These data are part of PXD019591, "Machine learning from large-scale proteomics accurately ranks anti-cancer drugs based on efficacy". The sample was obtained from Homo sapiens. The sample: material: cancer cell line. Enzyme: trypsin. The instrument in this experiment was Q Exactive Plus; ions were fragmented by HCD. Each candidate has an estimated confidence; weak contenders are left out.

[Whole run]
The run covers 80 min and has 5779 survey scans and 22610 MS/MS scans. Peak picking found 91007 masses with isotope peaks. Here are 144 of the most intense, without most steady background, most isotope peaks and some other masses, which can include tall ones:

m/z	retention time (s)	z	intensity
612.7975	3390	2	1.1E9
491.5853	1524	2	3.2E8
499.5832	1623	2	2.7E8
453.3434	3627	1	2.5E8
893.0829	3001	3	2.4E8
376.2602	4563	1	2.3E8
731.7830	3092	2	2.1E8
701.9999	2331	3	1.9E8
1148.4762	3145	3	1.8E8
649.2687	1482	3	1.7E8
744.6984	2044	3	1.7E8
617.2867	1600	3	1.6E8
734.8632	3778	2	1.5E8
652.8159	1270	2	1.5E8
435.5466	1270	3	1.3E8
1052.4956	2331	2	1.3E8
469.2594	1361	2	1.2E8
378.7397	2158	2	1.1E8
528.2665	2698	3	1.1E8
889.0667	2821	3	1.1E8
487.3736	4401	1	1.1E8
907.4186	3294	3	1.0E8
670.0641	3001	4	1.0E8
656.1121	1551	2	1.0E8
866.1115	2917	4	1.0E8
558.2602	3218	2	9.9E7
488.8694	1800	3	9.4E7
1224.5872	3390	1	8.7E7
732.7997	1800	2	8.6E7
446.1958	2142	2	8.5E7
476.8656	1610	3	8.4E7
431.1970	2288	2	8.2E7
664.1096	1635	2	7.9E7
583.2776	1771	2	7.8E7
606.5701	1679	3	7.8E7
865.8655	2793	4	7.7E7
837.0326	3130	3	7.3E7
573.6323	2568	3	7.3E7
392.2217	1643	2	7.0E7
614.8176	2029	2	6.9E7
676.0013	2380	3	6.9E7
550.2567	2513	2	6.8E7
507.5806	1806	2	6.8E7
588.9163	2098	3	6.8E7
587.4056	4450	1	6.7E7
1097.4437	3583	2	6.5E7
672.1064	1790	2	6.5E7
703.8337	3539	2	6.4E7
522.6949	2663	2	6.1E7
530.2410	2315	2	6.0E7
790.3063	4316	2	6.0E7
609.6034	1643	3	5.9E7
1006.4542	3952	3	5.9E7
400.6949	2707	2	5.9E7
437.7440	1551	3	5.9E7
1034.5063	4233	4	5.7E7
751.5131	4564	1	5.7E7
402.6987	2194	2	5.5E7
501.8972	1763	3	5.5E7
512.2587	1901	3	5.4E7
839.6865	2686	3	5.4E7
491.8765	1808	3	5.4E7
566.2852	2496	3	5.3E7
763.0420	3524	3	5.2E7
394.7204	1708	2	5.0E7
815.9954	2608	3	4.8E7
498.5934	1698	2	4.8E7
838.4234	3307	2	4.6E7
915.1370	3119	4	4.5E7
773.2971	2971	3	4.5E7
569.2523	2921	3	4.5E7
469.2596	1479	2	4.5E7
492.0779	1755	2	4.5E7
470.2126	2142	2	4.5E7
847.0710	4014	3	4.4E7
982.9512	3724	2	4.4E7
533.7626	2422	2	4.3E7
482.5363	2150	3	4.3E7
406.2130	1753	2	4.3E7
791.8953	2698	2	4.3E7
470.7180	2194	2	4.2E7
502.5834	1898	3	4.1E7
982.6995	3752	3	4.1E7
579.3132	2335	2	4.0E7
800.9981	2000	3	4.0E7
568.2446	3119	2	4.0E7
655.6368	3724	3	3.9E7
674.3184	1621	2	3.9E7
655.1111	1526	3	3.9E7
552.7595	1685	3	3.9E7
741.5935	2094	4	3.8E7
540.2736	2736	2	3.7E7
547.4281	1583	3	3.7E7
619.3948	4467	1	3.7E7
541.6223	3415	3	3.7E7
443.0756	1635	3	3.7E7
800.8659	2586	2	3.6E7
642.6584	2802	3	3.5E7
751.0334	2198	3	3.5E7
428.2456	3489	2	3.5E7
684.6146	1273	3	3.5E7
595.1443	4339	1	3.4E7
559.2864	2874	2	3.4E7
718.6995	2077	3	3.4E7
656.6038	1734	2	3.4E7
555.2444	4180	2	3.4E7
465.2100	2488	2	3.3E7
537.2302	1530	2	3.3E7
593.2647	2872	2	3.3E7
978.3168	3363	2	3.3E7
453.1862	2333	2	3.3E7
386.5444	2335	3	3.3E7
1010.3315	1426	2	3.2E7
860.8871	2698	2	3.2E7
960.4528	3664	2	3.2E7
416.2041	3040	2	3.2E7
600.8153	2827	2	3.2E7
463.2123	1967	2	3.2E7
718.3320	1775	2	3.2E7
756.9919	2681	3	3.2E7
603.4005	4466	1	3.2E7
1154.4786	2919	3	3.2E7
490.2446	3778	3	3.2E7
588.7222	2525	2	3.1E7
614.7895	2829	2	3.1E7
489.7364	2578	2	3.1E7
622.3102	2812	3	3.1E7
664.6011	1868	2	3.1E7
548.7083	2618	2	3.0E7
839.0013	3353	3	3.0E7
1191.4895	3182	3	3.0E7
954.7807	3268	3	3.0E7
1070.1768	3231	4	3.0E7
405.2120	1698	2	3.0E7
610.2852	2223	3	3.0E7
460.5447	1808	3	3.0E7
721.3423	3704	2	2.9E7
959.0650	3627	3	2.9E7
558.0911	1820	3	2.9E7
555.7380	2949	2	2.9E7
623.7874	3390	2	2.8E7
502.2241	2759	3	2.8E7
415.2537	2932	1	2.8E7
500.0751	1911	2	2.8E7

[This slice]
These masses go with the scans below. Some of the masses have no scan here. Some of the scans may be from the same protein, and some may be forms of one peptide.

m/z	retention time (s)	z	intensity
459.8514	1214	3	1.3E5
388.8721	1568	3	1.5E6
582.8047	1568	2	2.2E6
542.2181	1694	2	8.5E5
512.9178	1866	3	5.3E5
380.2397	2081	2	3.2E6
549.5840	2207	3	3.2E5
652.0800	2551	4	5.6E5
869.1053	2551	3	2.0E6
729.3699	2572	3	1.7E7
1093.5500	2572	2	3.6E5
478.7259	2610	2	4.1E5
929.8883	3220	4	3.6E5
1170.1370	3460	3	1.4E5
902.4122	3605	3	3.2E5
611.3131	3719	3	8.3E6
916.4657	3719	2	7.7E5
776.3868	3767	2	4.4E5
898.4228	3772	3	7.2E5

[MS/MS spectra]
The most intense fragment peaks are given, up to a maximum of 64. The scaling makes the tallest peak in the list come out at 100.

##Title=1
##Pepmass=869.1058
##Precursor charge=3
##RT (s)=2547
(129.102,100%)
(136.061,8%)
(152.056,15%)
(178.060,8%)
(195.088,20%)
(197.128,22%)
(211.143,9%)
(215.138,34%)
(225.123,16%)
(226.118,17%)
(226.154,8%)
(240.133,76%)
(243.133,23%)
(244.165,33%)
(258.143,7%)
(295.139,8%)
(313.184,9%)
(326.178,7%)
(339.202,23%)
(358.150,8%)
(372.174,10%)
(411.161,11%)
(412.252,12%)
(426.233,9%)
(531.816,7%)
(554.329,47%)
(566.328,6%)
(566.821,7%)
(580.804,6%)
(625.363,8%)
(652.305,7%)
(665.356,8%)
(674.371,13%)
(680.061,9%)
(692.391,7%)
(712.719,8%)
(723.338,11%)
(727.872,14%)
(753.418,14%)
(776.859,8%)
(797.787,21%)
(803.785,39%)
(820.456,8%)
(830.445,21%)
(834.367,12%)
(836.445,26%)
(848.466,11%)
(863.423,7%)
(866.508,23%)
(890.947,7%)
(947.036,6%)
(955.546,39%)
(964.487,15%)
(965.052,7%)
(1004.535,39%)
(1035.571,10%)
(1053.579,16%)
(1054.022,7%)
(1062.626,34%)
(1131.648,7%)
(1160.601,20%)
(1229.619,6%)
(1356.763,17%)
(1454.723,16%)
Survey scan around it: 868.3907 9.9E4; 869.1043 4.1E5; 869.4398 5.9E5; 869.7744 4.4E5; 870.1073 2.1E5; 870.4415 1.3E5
Assignment: ELEKPIQSKPQS[+79.9663]PVIQAAAVS[+79.9663]PK (prob. 99%)
From: Brefeldin A-inhibited guanine nucleotide-exchange protein 2 (ARFGEF2, Q9Y6D5)
Peaks accounted for: 244.165 [y2], 411.161 [y3], 652.305 [y6], 723.338 [y7], 964.487 [y9], 1160.601 [y11], 580.804 [y11(2+)], 776.859 [y14(2+)], 243.133 [b2], 372.174 [b3], 1053.579 [b9], 129.102 [y1-18], 226.154 [y2-18], 313.184 [y3-98], 412.252 [y4-98], 554.329 [y6-98], 625.363 [y7-98], 753.418 [y8-98], 834.367 [y8-17], 866.508 [y9-98], 1062.626 [y11-98], 531.816 [y11-98(2+)], 1229.619 [y12-98], 1454.723 [y14-98], 727.872 [y14-98(2+)], 1004.535 [y19-98(2+)], 225.123 [b2-18], 692.391 [b6-18], 820.456 [b7-18], 1035.571 [b9-18], 566.821 [b10-18(2+)], 674.371 [b12-98(2+)], 215.138 [a2], 836.445 [prec-98(3+)], 863.423 [prec-17(3+)], 197.128 [int PV], 211.143 [int PI], 226.118 [int PQ], 240.133 [int EK-18], 258.143 [int EK], 339.202 [int PIQ], 426.233 [int PIQS]

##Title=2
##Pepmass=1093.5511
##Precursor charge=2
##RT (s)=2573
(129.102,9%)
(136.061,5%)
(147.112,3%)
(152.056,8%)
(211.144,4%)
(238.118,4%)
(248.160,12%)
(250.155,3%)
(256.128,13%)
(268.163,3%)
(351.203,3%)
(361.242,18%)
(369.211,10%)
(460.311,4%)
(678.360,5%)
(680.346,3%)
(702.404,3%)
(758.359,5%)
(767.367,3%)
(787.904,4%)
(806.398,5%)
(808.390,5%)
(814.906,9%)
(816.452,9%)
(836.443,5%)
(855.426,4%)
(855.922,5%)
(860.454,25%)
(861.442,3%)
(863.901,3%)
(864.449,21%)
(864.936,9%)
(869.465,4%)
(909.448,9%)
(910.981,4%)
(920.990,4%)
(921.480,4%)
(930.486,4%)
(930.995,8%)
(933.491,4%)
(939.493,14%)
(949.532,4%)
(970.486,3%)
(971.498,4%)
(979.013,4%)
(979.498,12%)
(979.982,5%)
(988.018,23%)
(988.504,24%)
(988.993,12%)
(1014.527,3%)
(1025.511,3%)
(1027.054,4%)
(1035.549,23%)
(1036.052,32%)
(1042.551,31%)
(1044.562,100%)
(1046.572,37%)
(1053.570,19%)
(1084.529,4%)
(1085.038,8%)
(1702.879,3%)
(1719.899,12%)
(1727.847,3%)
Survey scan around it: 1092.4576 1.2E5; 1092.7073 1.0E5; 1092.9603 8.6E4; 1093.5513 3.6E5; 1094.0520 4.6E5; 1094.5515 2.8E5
Assignment: IPGTPGAGGRLS[+79.9663]PENNQVLTK (prob. 99%)
From: Transcription initiation factor TFIID subunit 12 (TAF12, Q16514)
Peaks accounted for: 147.112 [y1], 248.160 [y2], 361.242 [y3], 460.311 [y4], 702.404 [y6], 816.452 [y7], 1042.551 [y9], 909.448 [y17(2+)], 211.144 [b2], 268.163 [b3], 369.211 [b4], 863.901 [b17(2+)], 129.102 [y1-18], 1025.511 [y9-17], 1719.899 [y17-98], 860.454 [y17-98(2+)], 910.981 [y18-98(2+)], 939.493 [y19-98(2+)], 979.982 [y19-17(2+)], 988.018 [y20-98(2+)], 250.155 [b3-18], 351.203 [b4-18], 1046.572 [b12-98], 814.906 [b17-98(2+)], 864.449 [b18-98(2+)], 920.990 [b19-98(2+)], 971.498 [b20-98(2+)], 1044.562 [prec-98(2+)], 1084.529 [prec-18(2+)], 1085.038 [prec-17(2+)], 238.118 [int PGT-18], 256.128 [int PGT]

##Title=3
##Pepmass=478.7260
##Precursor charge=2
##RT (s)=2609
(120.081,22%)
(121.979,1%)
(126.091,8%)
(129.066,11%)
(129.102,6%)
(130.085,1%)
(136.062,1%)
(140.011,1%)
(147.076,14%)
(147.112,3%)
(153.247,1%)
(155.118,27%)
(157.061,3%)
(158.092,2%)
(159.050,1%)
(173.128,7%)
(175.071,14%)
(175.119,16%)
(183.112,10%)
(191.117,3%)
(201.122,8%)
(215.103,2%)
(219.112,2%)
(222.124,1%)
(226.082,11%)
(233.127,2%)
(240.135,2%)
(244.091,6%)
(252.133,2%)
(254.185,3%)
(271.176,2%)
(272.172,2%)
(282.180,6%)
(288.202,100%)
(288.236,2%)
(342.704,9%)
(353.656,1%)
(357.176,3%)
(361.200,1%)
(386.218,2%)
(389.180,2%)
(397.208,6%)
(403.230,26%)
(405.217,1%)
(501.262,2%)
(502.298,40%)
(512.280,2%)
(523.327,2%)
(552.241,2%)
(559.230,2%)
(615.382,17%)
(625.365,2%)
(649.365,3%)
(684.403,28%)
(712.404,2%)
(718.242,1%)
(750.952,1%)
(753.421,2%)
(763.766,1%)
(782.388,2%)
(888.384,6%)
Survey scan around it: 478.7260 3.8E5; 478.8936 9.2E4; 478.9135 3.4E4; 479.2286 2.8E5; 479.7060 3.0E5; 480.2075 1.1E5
Assignment: SSS[+79.9663]LVDIR (prob. 99%)
From: Alsin (ALS2, Q96Q42)
Peaks accounted for: 175.119 [y1], 288.202 [y2], 403.230 [y3], 502.298 [y4], 615.382 [y5], 175.071 [b2], 158.092 [y1-17], 271.176 [y2-17], 684.403 [y6-98], 342.704 [y6-98(2+)], 386.218 [y7-98(2+)], 157.061 [b2-18], 244.091 [b3-98], 357.176 [b4-98], 147.076 [a2], 215.103 [int VD]

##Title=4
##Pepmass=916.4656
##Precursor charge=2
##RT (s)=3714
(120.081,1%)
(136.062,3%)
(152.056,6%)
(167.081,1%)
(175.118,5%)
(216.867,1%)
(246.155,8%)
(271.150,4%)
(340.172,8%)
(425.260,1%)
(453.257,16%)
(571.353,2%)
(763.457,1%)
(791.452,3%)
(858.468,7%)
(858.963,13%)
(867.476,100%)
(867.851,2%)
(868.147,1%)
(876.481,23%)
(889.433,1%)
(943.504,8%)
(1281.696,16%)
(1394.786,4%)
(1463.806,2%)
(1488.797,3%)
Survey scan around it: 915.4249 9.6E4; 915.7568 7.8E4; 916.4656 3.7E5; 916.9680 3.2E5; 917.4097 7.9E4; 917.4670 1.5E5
Assignment: RNS[+79.9663]LPQIPMLNLEAR (prob. 90%)
From: Protein-tyrosine kinase 2-beta (PTK2B, Q14289)
Peaks accounted for: 175.118 [y1], 246.155 [y2], 943.504 [y8], 1281.696 [y11], 1394.786 [y12], 271.150 [b2], 889.433 [b7], 1463.806 [y13-98], 340.172 [b3-98], 453.257 [b4-98], 791.452 [b7-98], 1488.797 [b13-98], 867.476 [prec-98(2+)]

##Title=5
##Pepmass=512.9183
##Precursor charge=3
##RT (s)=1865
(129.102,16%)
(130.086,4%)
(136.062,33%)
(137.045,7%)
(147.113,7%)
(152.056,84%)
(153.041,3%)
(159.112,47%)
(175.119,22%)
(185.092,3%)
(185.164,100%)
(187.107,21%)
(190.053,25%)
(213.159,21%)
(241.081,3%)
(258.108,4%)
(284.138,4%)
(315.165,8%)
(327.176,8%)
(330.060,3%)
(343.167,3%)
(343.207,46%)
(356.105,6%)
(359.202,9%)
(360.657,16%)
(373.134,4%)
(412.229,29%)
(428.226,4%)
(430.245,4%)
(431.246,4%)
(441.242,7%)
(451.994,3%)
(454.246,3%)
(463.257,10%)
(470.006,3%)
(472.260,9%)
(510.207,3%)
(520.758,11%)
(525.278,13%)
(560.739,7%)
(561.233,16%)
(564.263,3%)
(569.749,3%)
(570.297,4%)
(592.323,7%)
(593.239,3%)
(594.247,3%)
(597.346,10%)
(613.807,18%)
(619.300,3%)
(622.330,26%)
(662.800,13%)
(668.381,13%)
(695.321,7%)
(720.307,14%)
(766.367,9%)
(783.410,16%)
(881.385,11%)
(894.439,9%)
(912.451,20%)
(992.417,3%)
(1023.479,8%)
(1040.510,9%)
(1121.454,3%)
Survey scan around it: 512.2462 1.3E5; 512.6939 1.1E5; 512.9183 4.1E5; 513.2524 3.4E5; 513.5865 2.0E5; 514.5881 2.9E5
Assignment: LVSVQEDAGKS[+79.9663]PAR (prob. 99%)
From: 1-phosphatidylinositol 3-phosphate 5-kinase (PIKFYVE, Q9Y2I7)
Peaks accounted for: 175.119 [y1], 343.207 [y3], 510.207 [y4], 695.321 [y6], 766.367 [y7], 881.385 [y8], 569.749 [y10(2+)], 662.800 [y12(2+)], 213.159 [b2], 412.229 [y4-98], 597.346 [y6-98], 668.381 [y7-98], 783.410 [y8-98], 912.451 [y9-98], 992.417 [y9-18], 1040.510 [y10-98], 1121.454 [y10-17], 520.758 [y10-98(2+)], 560.739 [y10-18(2+)], 561.233 [y10-17(2+)], 570.297 [y11-98(2+)], 613.807 [y12-98(2+)], 185.164 [a2], 159.112 [int VS-28], 187.107 [int VS], 258.108 [int QE], 315.165 [int SVQ], 373.134 [int QED]

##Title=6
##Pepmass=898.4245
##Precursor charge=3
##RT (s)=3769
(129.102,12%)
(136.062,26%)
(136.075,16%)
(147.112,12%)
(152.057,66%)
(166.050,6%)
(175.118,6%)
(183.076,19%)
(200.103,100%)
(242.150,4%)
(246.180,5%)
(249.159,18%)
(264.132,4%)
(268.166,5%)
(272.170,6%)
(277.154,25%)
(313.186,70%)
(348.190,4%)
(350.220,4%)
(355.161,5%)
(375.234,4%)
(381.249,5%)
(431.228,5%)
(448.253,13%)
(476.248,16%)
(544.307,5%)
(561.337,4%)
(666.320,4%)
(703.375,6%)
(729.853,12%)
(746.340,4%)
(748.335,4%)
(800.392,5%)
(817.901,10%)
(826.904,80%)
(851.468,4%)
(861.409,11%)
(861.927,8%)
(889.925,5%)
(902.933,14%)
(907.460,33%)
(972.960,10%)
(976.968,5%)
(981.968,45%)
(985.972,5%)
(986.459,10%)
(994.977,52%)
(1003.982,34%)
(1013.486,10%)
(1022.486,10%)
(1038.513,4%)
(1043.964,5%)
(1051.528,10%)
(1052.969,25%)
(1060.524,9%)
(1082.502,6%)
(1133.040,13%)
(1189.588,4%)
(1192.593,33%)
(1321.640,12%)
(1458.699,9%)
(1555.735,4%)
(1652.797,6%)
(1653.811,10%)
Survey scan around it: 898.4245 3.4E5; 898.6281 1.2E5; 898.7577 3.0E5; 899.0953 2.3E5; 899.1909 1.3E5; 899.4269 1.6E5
Assignment: AQLYLPSTS[+79.9663]PPHEGLDGFAQELSR (prob. 90%) or AQLYLPS[+79.9663]TSPPHEGLDGFAQELSR (prob. 5%)
The peaks do not settle the modification site.
From: Centrobin (CNTROB, Q8N137)
Peaks accounted for, assuming the first: 175.118 [y1], 375.234 [y3], 703.375 [y6], 907.460 [y8], 1022.486 [y9], 1192.593 [y11], 1321.640 [y12], 1458.699 [y13], 729.853 [y13(2+)], 1555.735 [y14], 1652.797 [y15], 826.904 [y15(2+)], 1052.969 [y19(2+)], 200.103 [b2], 313.186 [b3], 476.248 [b4], 817.901 [y15-18(2+)], 861.409 [y16-98(2+)], 1003.982 [y19-98(2+)], 1043.964 [y19-18(2+)], 1060.524 [y20-98(2+)], 183.076 [b2-17], 448.253 [a4], 242.150 [int QL], 249.159 [int LY-28], 277.154 [int LY], 136.075 [Y immonium], 1653.811 [y15 M+1]

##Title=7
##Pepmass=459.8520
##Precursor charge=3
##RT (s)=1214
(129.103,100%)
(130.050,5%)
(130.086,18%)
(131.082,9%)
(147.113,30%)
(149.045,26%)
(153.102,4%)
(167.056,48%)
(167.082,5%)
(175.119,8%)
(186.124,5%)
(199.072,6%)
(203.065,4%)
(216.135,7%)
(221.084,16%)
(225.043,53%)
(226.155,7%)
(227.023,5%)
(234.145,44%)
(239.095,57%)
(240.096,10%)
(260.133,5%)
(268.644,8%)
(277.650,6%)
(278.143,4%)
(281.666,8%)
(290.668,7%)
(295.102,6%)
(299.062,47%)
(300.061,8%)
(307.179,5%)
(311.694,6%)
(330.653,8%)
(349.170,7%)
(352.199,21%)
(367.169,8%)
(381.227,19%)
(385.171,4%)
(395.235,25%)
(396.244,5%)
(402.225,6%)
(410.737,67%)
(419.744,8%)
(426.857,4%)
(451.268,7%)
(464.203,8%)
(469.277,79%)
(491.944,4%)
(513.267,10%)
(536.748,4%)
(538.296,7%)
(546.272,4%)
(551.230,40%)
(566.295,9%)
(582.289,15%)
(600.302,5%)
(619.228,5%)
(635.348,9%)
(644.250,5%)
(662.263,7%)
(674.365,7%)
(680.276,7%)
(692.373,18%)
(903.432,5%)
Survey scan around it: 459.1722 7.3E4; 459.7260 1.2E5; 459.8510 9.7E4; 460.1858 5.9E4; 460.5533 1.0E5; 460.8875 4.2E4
Assignment: KSLS[+79.9663]DSESDDSK (prob. 40%) or KSLSDS[+79.9663]ESDDSK (prob. 30%) or KS[+79.9663]LSDSESDDSK (prob. 25%)
The peaks do not settle the modification site.
From: Chromobox protein homolog 3 (CBX3, Q13185)
Peaks accounted for, assuming the first: 147.113 [y1], 234.145 [y2], 349.170 [y3], 464.203 [y4], 551.230 [y5], 680.276 [y6], 216.135 [b2], 129.103 [y1-18], 130.086 [y1-17], 662.263 [y6-18], 240.096 [b4-17(2+)], 513.267 [b5-98], 600.302 [b6-98]

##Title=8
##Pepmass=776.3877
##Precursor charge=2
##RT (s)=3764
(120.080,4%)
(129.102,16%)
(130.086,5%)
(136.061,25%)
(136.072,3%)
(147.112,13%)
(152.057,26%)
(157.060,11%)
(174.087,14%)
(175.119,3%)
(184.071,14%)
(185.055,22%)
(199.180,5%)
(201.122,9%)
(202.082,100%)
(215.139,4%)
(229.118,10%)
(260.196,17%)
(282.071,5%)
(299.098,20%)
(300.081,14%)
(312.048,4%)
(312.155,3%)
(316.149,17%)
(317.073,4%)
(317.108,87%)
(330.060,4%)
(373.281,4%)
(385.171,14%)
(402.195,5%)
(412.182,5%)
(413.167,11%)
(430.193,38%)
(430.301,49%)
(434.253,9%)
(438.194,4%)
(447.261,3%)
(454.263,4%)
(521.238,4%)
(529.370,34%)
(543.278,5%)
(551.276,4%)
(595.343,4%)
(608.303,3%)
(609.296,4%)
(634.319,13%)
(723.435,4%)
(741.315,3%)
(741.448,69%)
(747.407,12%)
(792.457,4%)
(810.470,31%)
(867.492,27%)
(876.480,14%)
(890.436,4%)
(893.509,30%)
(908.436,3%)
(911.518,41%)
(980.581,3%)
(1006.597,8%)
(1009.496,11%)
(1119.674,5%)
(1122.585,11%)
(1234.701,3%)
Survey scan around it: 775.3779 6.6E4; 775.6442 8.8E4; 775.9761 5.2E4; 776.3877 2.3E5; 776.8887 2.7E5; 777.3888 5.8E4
Assignment: NSDLLTS[+79.9663]PDVGLLK (prob. 99%)
From: Transcription factor Jun (JUN, P05412)
Peaks accounted for: 147.112 [y1], 260.196 [y2], 373.281 [y3], 430.301 [y4], 529.370 [y5], 741.448 [y7], 1009.496 [y9], 1122.585 [y10], 202.082 [b2], 317.108 [b3], 430.193 [b4], 543.278 [b5], 129.102 [y1-18], 130.086 [y1-17], 723.435 [y7-18], 810.470 [y8-98], 890.436 [y8-18], 911.518 [y9-98], 184.071 [b2-18], 185.055 [b2-17], 299.098 [b3-18], 300.081 [b3-17], 412.182 [b4-18], 413.167 [b4-17], 174.087 [a2], 402.195 [a4], 201.122 [int DL-28], 215.139 [int LT], 229.118 [int DL], 312.155 [int PDV], 316.149 [int SDL], 595.343 [int PDVGLL]

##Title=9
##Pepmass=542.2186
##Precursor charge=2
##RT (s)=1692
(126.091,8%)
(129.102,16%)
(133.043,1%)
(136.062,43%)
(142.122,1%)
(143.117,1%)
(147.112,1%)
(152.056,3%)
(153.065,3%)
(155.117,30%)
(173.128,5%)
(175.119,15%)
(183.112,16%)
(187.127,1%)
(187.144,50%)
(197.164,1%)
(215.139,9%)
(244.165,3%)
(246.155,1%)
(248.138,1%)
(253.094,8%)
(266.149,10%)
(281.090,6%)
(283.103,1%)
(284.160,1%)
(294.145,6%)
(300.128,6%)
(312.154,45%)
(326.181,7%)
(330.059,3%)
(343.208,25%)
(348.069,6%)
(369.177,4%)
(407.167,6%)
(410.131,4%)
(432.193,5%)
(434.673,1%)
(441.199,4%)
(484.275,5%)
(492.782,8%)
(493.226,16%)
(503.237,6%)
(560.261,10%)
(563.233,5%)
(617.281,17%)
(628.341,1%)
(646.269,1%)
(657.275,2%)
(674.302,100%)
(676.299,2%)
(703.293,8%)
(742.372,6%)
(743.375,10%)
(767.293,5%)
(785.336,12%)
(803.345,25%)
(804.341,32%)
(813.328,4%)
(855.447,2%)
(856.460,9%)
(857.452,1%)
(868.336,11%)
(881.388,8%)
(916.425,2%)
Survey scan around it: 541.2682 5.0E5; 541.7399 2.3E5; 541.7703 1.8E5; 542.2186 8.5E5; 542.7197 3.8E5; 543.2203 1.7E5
Assignment: S[+79.9663]LEGGGC[+57.0215]PAR (prob. 99%)
From: FH1/FH2 domain-containing protein 1 (FHOD1, Q9Y613)
Peaks accounted for: 175.119 [y1], 246.155 [y2], 343.208 [y3], 503.237 [y4], 560.261 [y5], 617.281 [y6], 674.302 [y7], 803.345 [y8], 916.425 [y9], 281.090 [b2], 410.131 [b3], 326.181 [y3-17], 657.275 [y7-17], 785.336 [y8-18], 183.112 [b2-98], 312.154 [b3-98], 369.177 [b4-98], 253.094 [a2], 493.226 [prec-98(2+)], 133.043 [C(cam) immonium]

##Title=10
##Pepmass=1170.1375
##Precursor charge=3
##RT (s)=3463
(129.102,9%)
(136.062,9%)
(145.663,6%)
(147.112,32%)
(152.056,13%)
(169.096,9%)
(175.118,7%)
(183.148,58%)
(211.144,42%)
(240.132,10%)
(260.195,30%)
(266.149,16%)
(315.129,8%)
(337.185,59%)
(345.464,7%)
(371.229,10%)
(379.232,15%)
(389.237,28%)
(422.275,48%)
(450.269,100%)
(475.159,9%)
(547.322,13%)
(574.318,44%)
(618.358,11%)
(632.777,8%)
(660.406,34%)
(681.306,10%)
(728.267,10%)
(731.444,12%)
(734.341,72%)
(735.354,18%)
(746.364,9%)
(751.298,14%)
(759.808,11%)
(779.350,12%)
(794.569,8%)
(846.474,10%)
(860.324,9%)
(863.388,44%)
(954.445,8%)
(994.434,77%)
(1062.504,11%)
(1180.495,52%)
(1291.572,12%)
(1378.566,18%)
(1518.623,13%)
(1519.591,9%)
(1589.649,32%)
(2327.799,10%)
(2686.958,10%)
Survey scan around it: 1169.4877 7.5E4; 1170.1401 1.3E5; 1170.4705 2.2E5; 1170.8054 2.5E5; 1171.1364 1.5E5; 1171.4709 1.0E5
Assignment: LPPAAPIADSENNNSTMAS[+79.9663]AS[+79.9663]EGEMEC[+57.0215]GQELK (prob. 60%) or LPPAAPIADSENNNST[+79.9663]MASAS[+79.9663]EGEMEC[+57.0215]GQELK (prob. 10%) or LPPAAPIADSENNNS[+79.9663]TMASAS[+79.9663]EGEMEC[+57.0215]GQELK (prob. 10%) or LPPAAPIADS[+79.9663]ENNNSTMASAS[+79.9663]EGEMEC[+57.0215]GQELK (prob. 10%)
The peaks do not settle the modification site.
From: E3 ubiquitin-protein ligase RNF213 (RNF213, Q63HN8)
Peaks accounted for, assuming the first: 147.112 [y1], 260.195 [y2], 389.237 [y3], 574.318 [y5], 734.341 [y6], 863.388 [y7], 994.434 [y8], 1180.495 [y10], 211.144 [b2], 379.232 [b4], 450.269 [b5], 547.322 [b6], 660.406 [b7], 731.444 [b8], 846.474 [b9], 129.102 [y1-18], 371.229 [y3-18], 1378.566 [y12-98], 183.148 [a2], 422.275 [a5], 169.096 [int PA], 240.132 [int PAA], 266.149 [int PPA], 315.129 [int GQE], 337.185 [int PPAA], 475.159 [int EC[+57.0215]GQ]

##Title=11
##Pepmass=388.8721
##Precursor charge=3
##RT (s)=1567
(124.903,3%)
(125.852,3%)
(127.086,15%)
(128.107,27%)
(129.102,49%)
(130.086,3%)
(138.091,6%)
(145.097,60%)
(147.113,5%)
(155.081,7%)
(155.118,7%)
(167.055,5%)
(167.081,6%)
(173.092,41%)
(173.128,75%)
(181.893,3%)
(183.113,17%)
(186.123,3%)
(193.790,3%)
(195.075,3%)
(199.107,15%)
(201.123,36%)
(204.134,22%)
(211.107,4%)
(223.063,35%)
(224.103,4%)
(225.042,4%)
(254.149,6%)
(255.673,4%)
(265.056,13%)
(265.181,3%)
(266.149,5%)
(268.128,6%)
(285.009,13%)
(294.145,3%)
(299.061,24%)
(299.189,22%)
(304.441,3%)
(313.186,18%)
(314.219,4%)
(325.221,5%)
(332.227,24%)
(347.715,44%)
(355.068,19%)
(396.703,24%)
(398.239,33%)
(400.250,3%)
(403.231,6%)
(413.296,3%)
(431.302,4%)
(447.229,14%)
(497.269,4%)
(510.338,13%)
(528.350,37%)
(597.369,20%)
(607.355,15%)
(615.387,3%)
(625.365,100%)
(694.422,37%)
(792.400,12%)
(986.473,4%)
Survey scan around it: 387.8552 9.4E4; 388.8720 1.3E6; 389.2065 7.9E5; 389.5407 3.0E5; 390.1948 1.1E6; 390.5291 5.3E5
Assignment: ATVTPS[+79.9663]PVKGK (prob. 99%)
From: Nuclear ubiquitous casein and cyclin-dependent kinase substrate 1 (NUCKS1, Q9H1E3)
Peaks accounted for: 147.113 [y1], 204.134 [y2], 332.227 [y3], 431.302 [y4], 528.350 [y5], 792.400 [y7], 396.703 [y7(2+)], 447.229 [y8(2+)], 173.092 [b2], 129.102 [y1-18], 130.086 [y1-17], 186.123 [y2-18], 314.219 [y3-18], 597.369 [y6-98], 299.189 [y6-98(2+)], 694.422 [y7-98], 347.715 [y7-98(2+)], 398.239 [y8-98(2+)], 155.081 [b2-18], 254.149 [b3-18], 145.097 [a2], 173.128 [int TV-28], 183.113 [int TV-18], 199.107 [int TP], 201.123 [int TV], 265.056 [int PS[+79.9663]], 325.221 [int PVK]

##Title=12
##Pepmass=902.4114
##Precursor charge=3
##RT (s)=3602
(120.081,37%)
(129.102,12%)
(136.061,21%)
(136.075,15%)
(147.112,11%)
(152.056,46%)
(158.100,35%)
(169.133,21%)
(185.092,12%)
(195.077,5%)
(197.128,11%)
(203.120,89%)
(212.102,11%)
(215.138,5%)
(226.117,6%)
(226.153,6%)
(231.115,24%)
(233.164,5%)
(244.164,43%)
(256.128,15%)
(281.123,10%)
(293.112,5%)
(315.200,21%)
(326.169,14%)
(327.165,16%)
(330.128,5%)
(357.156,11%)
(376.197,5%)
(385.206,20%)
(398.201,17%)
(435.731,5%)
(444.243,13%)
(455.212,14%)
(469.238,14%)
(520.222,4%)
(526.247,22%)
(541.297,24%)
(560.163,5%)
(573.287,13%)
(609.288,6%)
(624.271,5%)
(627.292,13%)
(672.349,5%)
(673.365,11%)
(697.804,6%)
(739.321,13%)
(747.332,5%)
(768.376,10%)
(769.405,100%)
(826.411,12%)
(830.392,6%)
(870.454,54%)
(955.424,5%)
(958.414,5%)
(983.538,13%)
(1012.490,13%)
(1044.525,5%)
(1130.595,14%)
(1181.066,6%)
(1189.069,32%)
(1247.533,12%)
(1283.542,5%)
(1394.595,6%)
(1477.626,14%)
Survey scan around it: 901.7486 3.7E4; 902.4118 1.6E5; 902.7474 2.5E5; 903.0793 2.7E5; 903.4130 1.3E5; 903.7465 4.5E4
Assignment: MVGS[+79.9663]YGPRPEEYEFLTPVEEAPK (prob. 99%)
From: Rho GDP-dissociation inhibitor 2 (ARHGDIB, P52566)
Peaks accounted for: 147.112 [y1], 244.164 [y2], 315.200 [y3], 444.243 [y4], 573.287 [y5], 672.349 [y6], 769.405 [y7], 385.206 [y7(2+)], 870.454 [y8], 435.731 [y8(2+)], 983.538 [y9], 1130.595 [y10], 1044.525 [y18(2+)], 231.115 [b2], 129.102 [y1-18], 226.153 [y2-18], 376.197 [y7-18(2+)], 1189.069 [y21-98(2+)], 357.156 [b4-98], 520.222 [b5-98], 830.392 [b8-98], 1477.626 [b13-98], 739.321 [b13-98(2+)], 203.120 [a2], 169.133 [int PV-28], 197.128 [int PV], 215.138 [int LT], 293.112 [int EY], 326.169 [int PVE], 330.128 [int EEA], 455.212 [int PVEE], 526.247 [int PVEEA], 120.081 [F immonium], 136.075 [Y immonium]

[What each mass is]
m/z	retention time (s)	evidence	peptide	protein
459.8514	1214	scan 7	KSLS[+79.9663]DSESDDSK (site uncertain)	CBX3
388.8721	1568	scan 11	ATVTPS[+79.9663]PVKGK	NUCKS1
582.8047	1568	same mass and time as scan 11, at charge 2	ATVTPS[+79.9663]PVKGK	NUCKS1
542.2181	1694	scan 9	S[+79.9663]LEGGGC[+57.0215]PAR	FHOD1
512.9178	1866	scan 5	LVSVQEDAGKS[+79.9663]PAR	PIKFYVE
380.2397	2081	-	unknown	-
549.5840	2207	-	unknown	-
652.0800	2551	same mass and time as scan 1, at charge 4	ELEKPIQSKPQS[+79.9663]PVIQAAAVS[+79.9663]PK	ARFGEF2
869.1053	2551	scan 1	ELEKPIQSKPQS[+79.9663]PVIQAAAVS[+79.9663]PK	ARFGEF2
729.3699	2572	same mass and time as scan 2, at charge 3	IPGTPGAGGRLS[+79.9663]PENNQVLTK	TAF12
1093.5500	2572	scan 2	IPGTPGAGGRLS[+79.9663]PENNQVLTK	TAF12
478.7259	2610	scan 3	SSS[+79.9663]LVDIR	ALS2
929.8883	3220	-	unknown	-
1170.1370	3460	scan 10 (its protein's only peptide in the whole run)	LPPAAPIADSENNNSTMAS[+79.9663]AS[+79.9663]EGEMEC[+57.0215]GQELK (site uncertain)	RNF213 (rests on one peptide)
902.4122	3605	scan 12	MVGS[+79.9663]YGPRPEEYEFLTPVEEAPK	ARHGDIB
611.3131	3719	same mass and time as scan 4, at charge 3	RNS[+79.9663]LPQIPMLNLEAR	PTK2B
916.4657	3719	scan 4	RNS[+79.9663]LPQIPMLNLEAR	PTK2B
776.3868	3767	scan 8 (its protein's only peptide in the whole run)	NSDLLTS[+79.9663]PDVGLLK	JUN (rests on one peptide)
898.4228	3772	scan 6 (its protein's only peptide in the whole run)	AQLYLPSTS[+79.9663]PPHEGLDGFAQELSR (site uncertain)	CNTROB (rests on one peptide)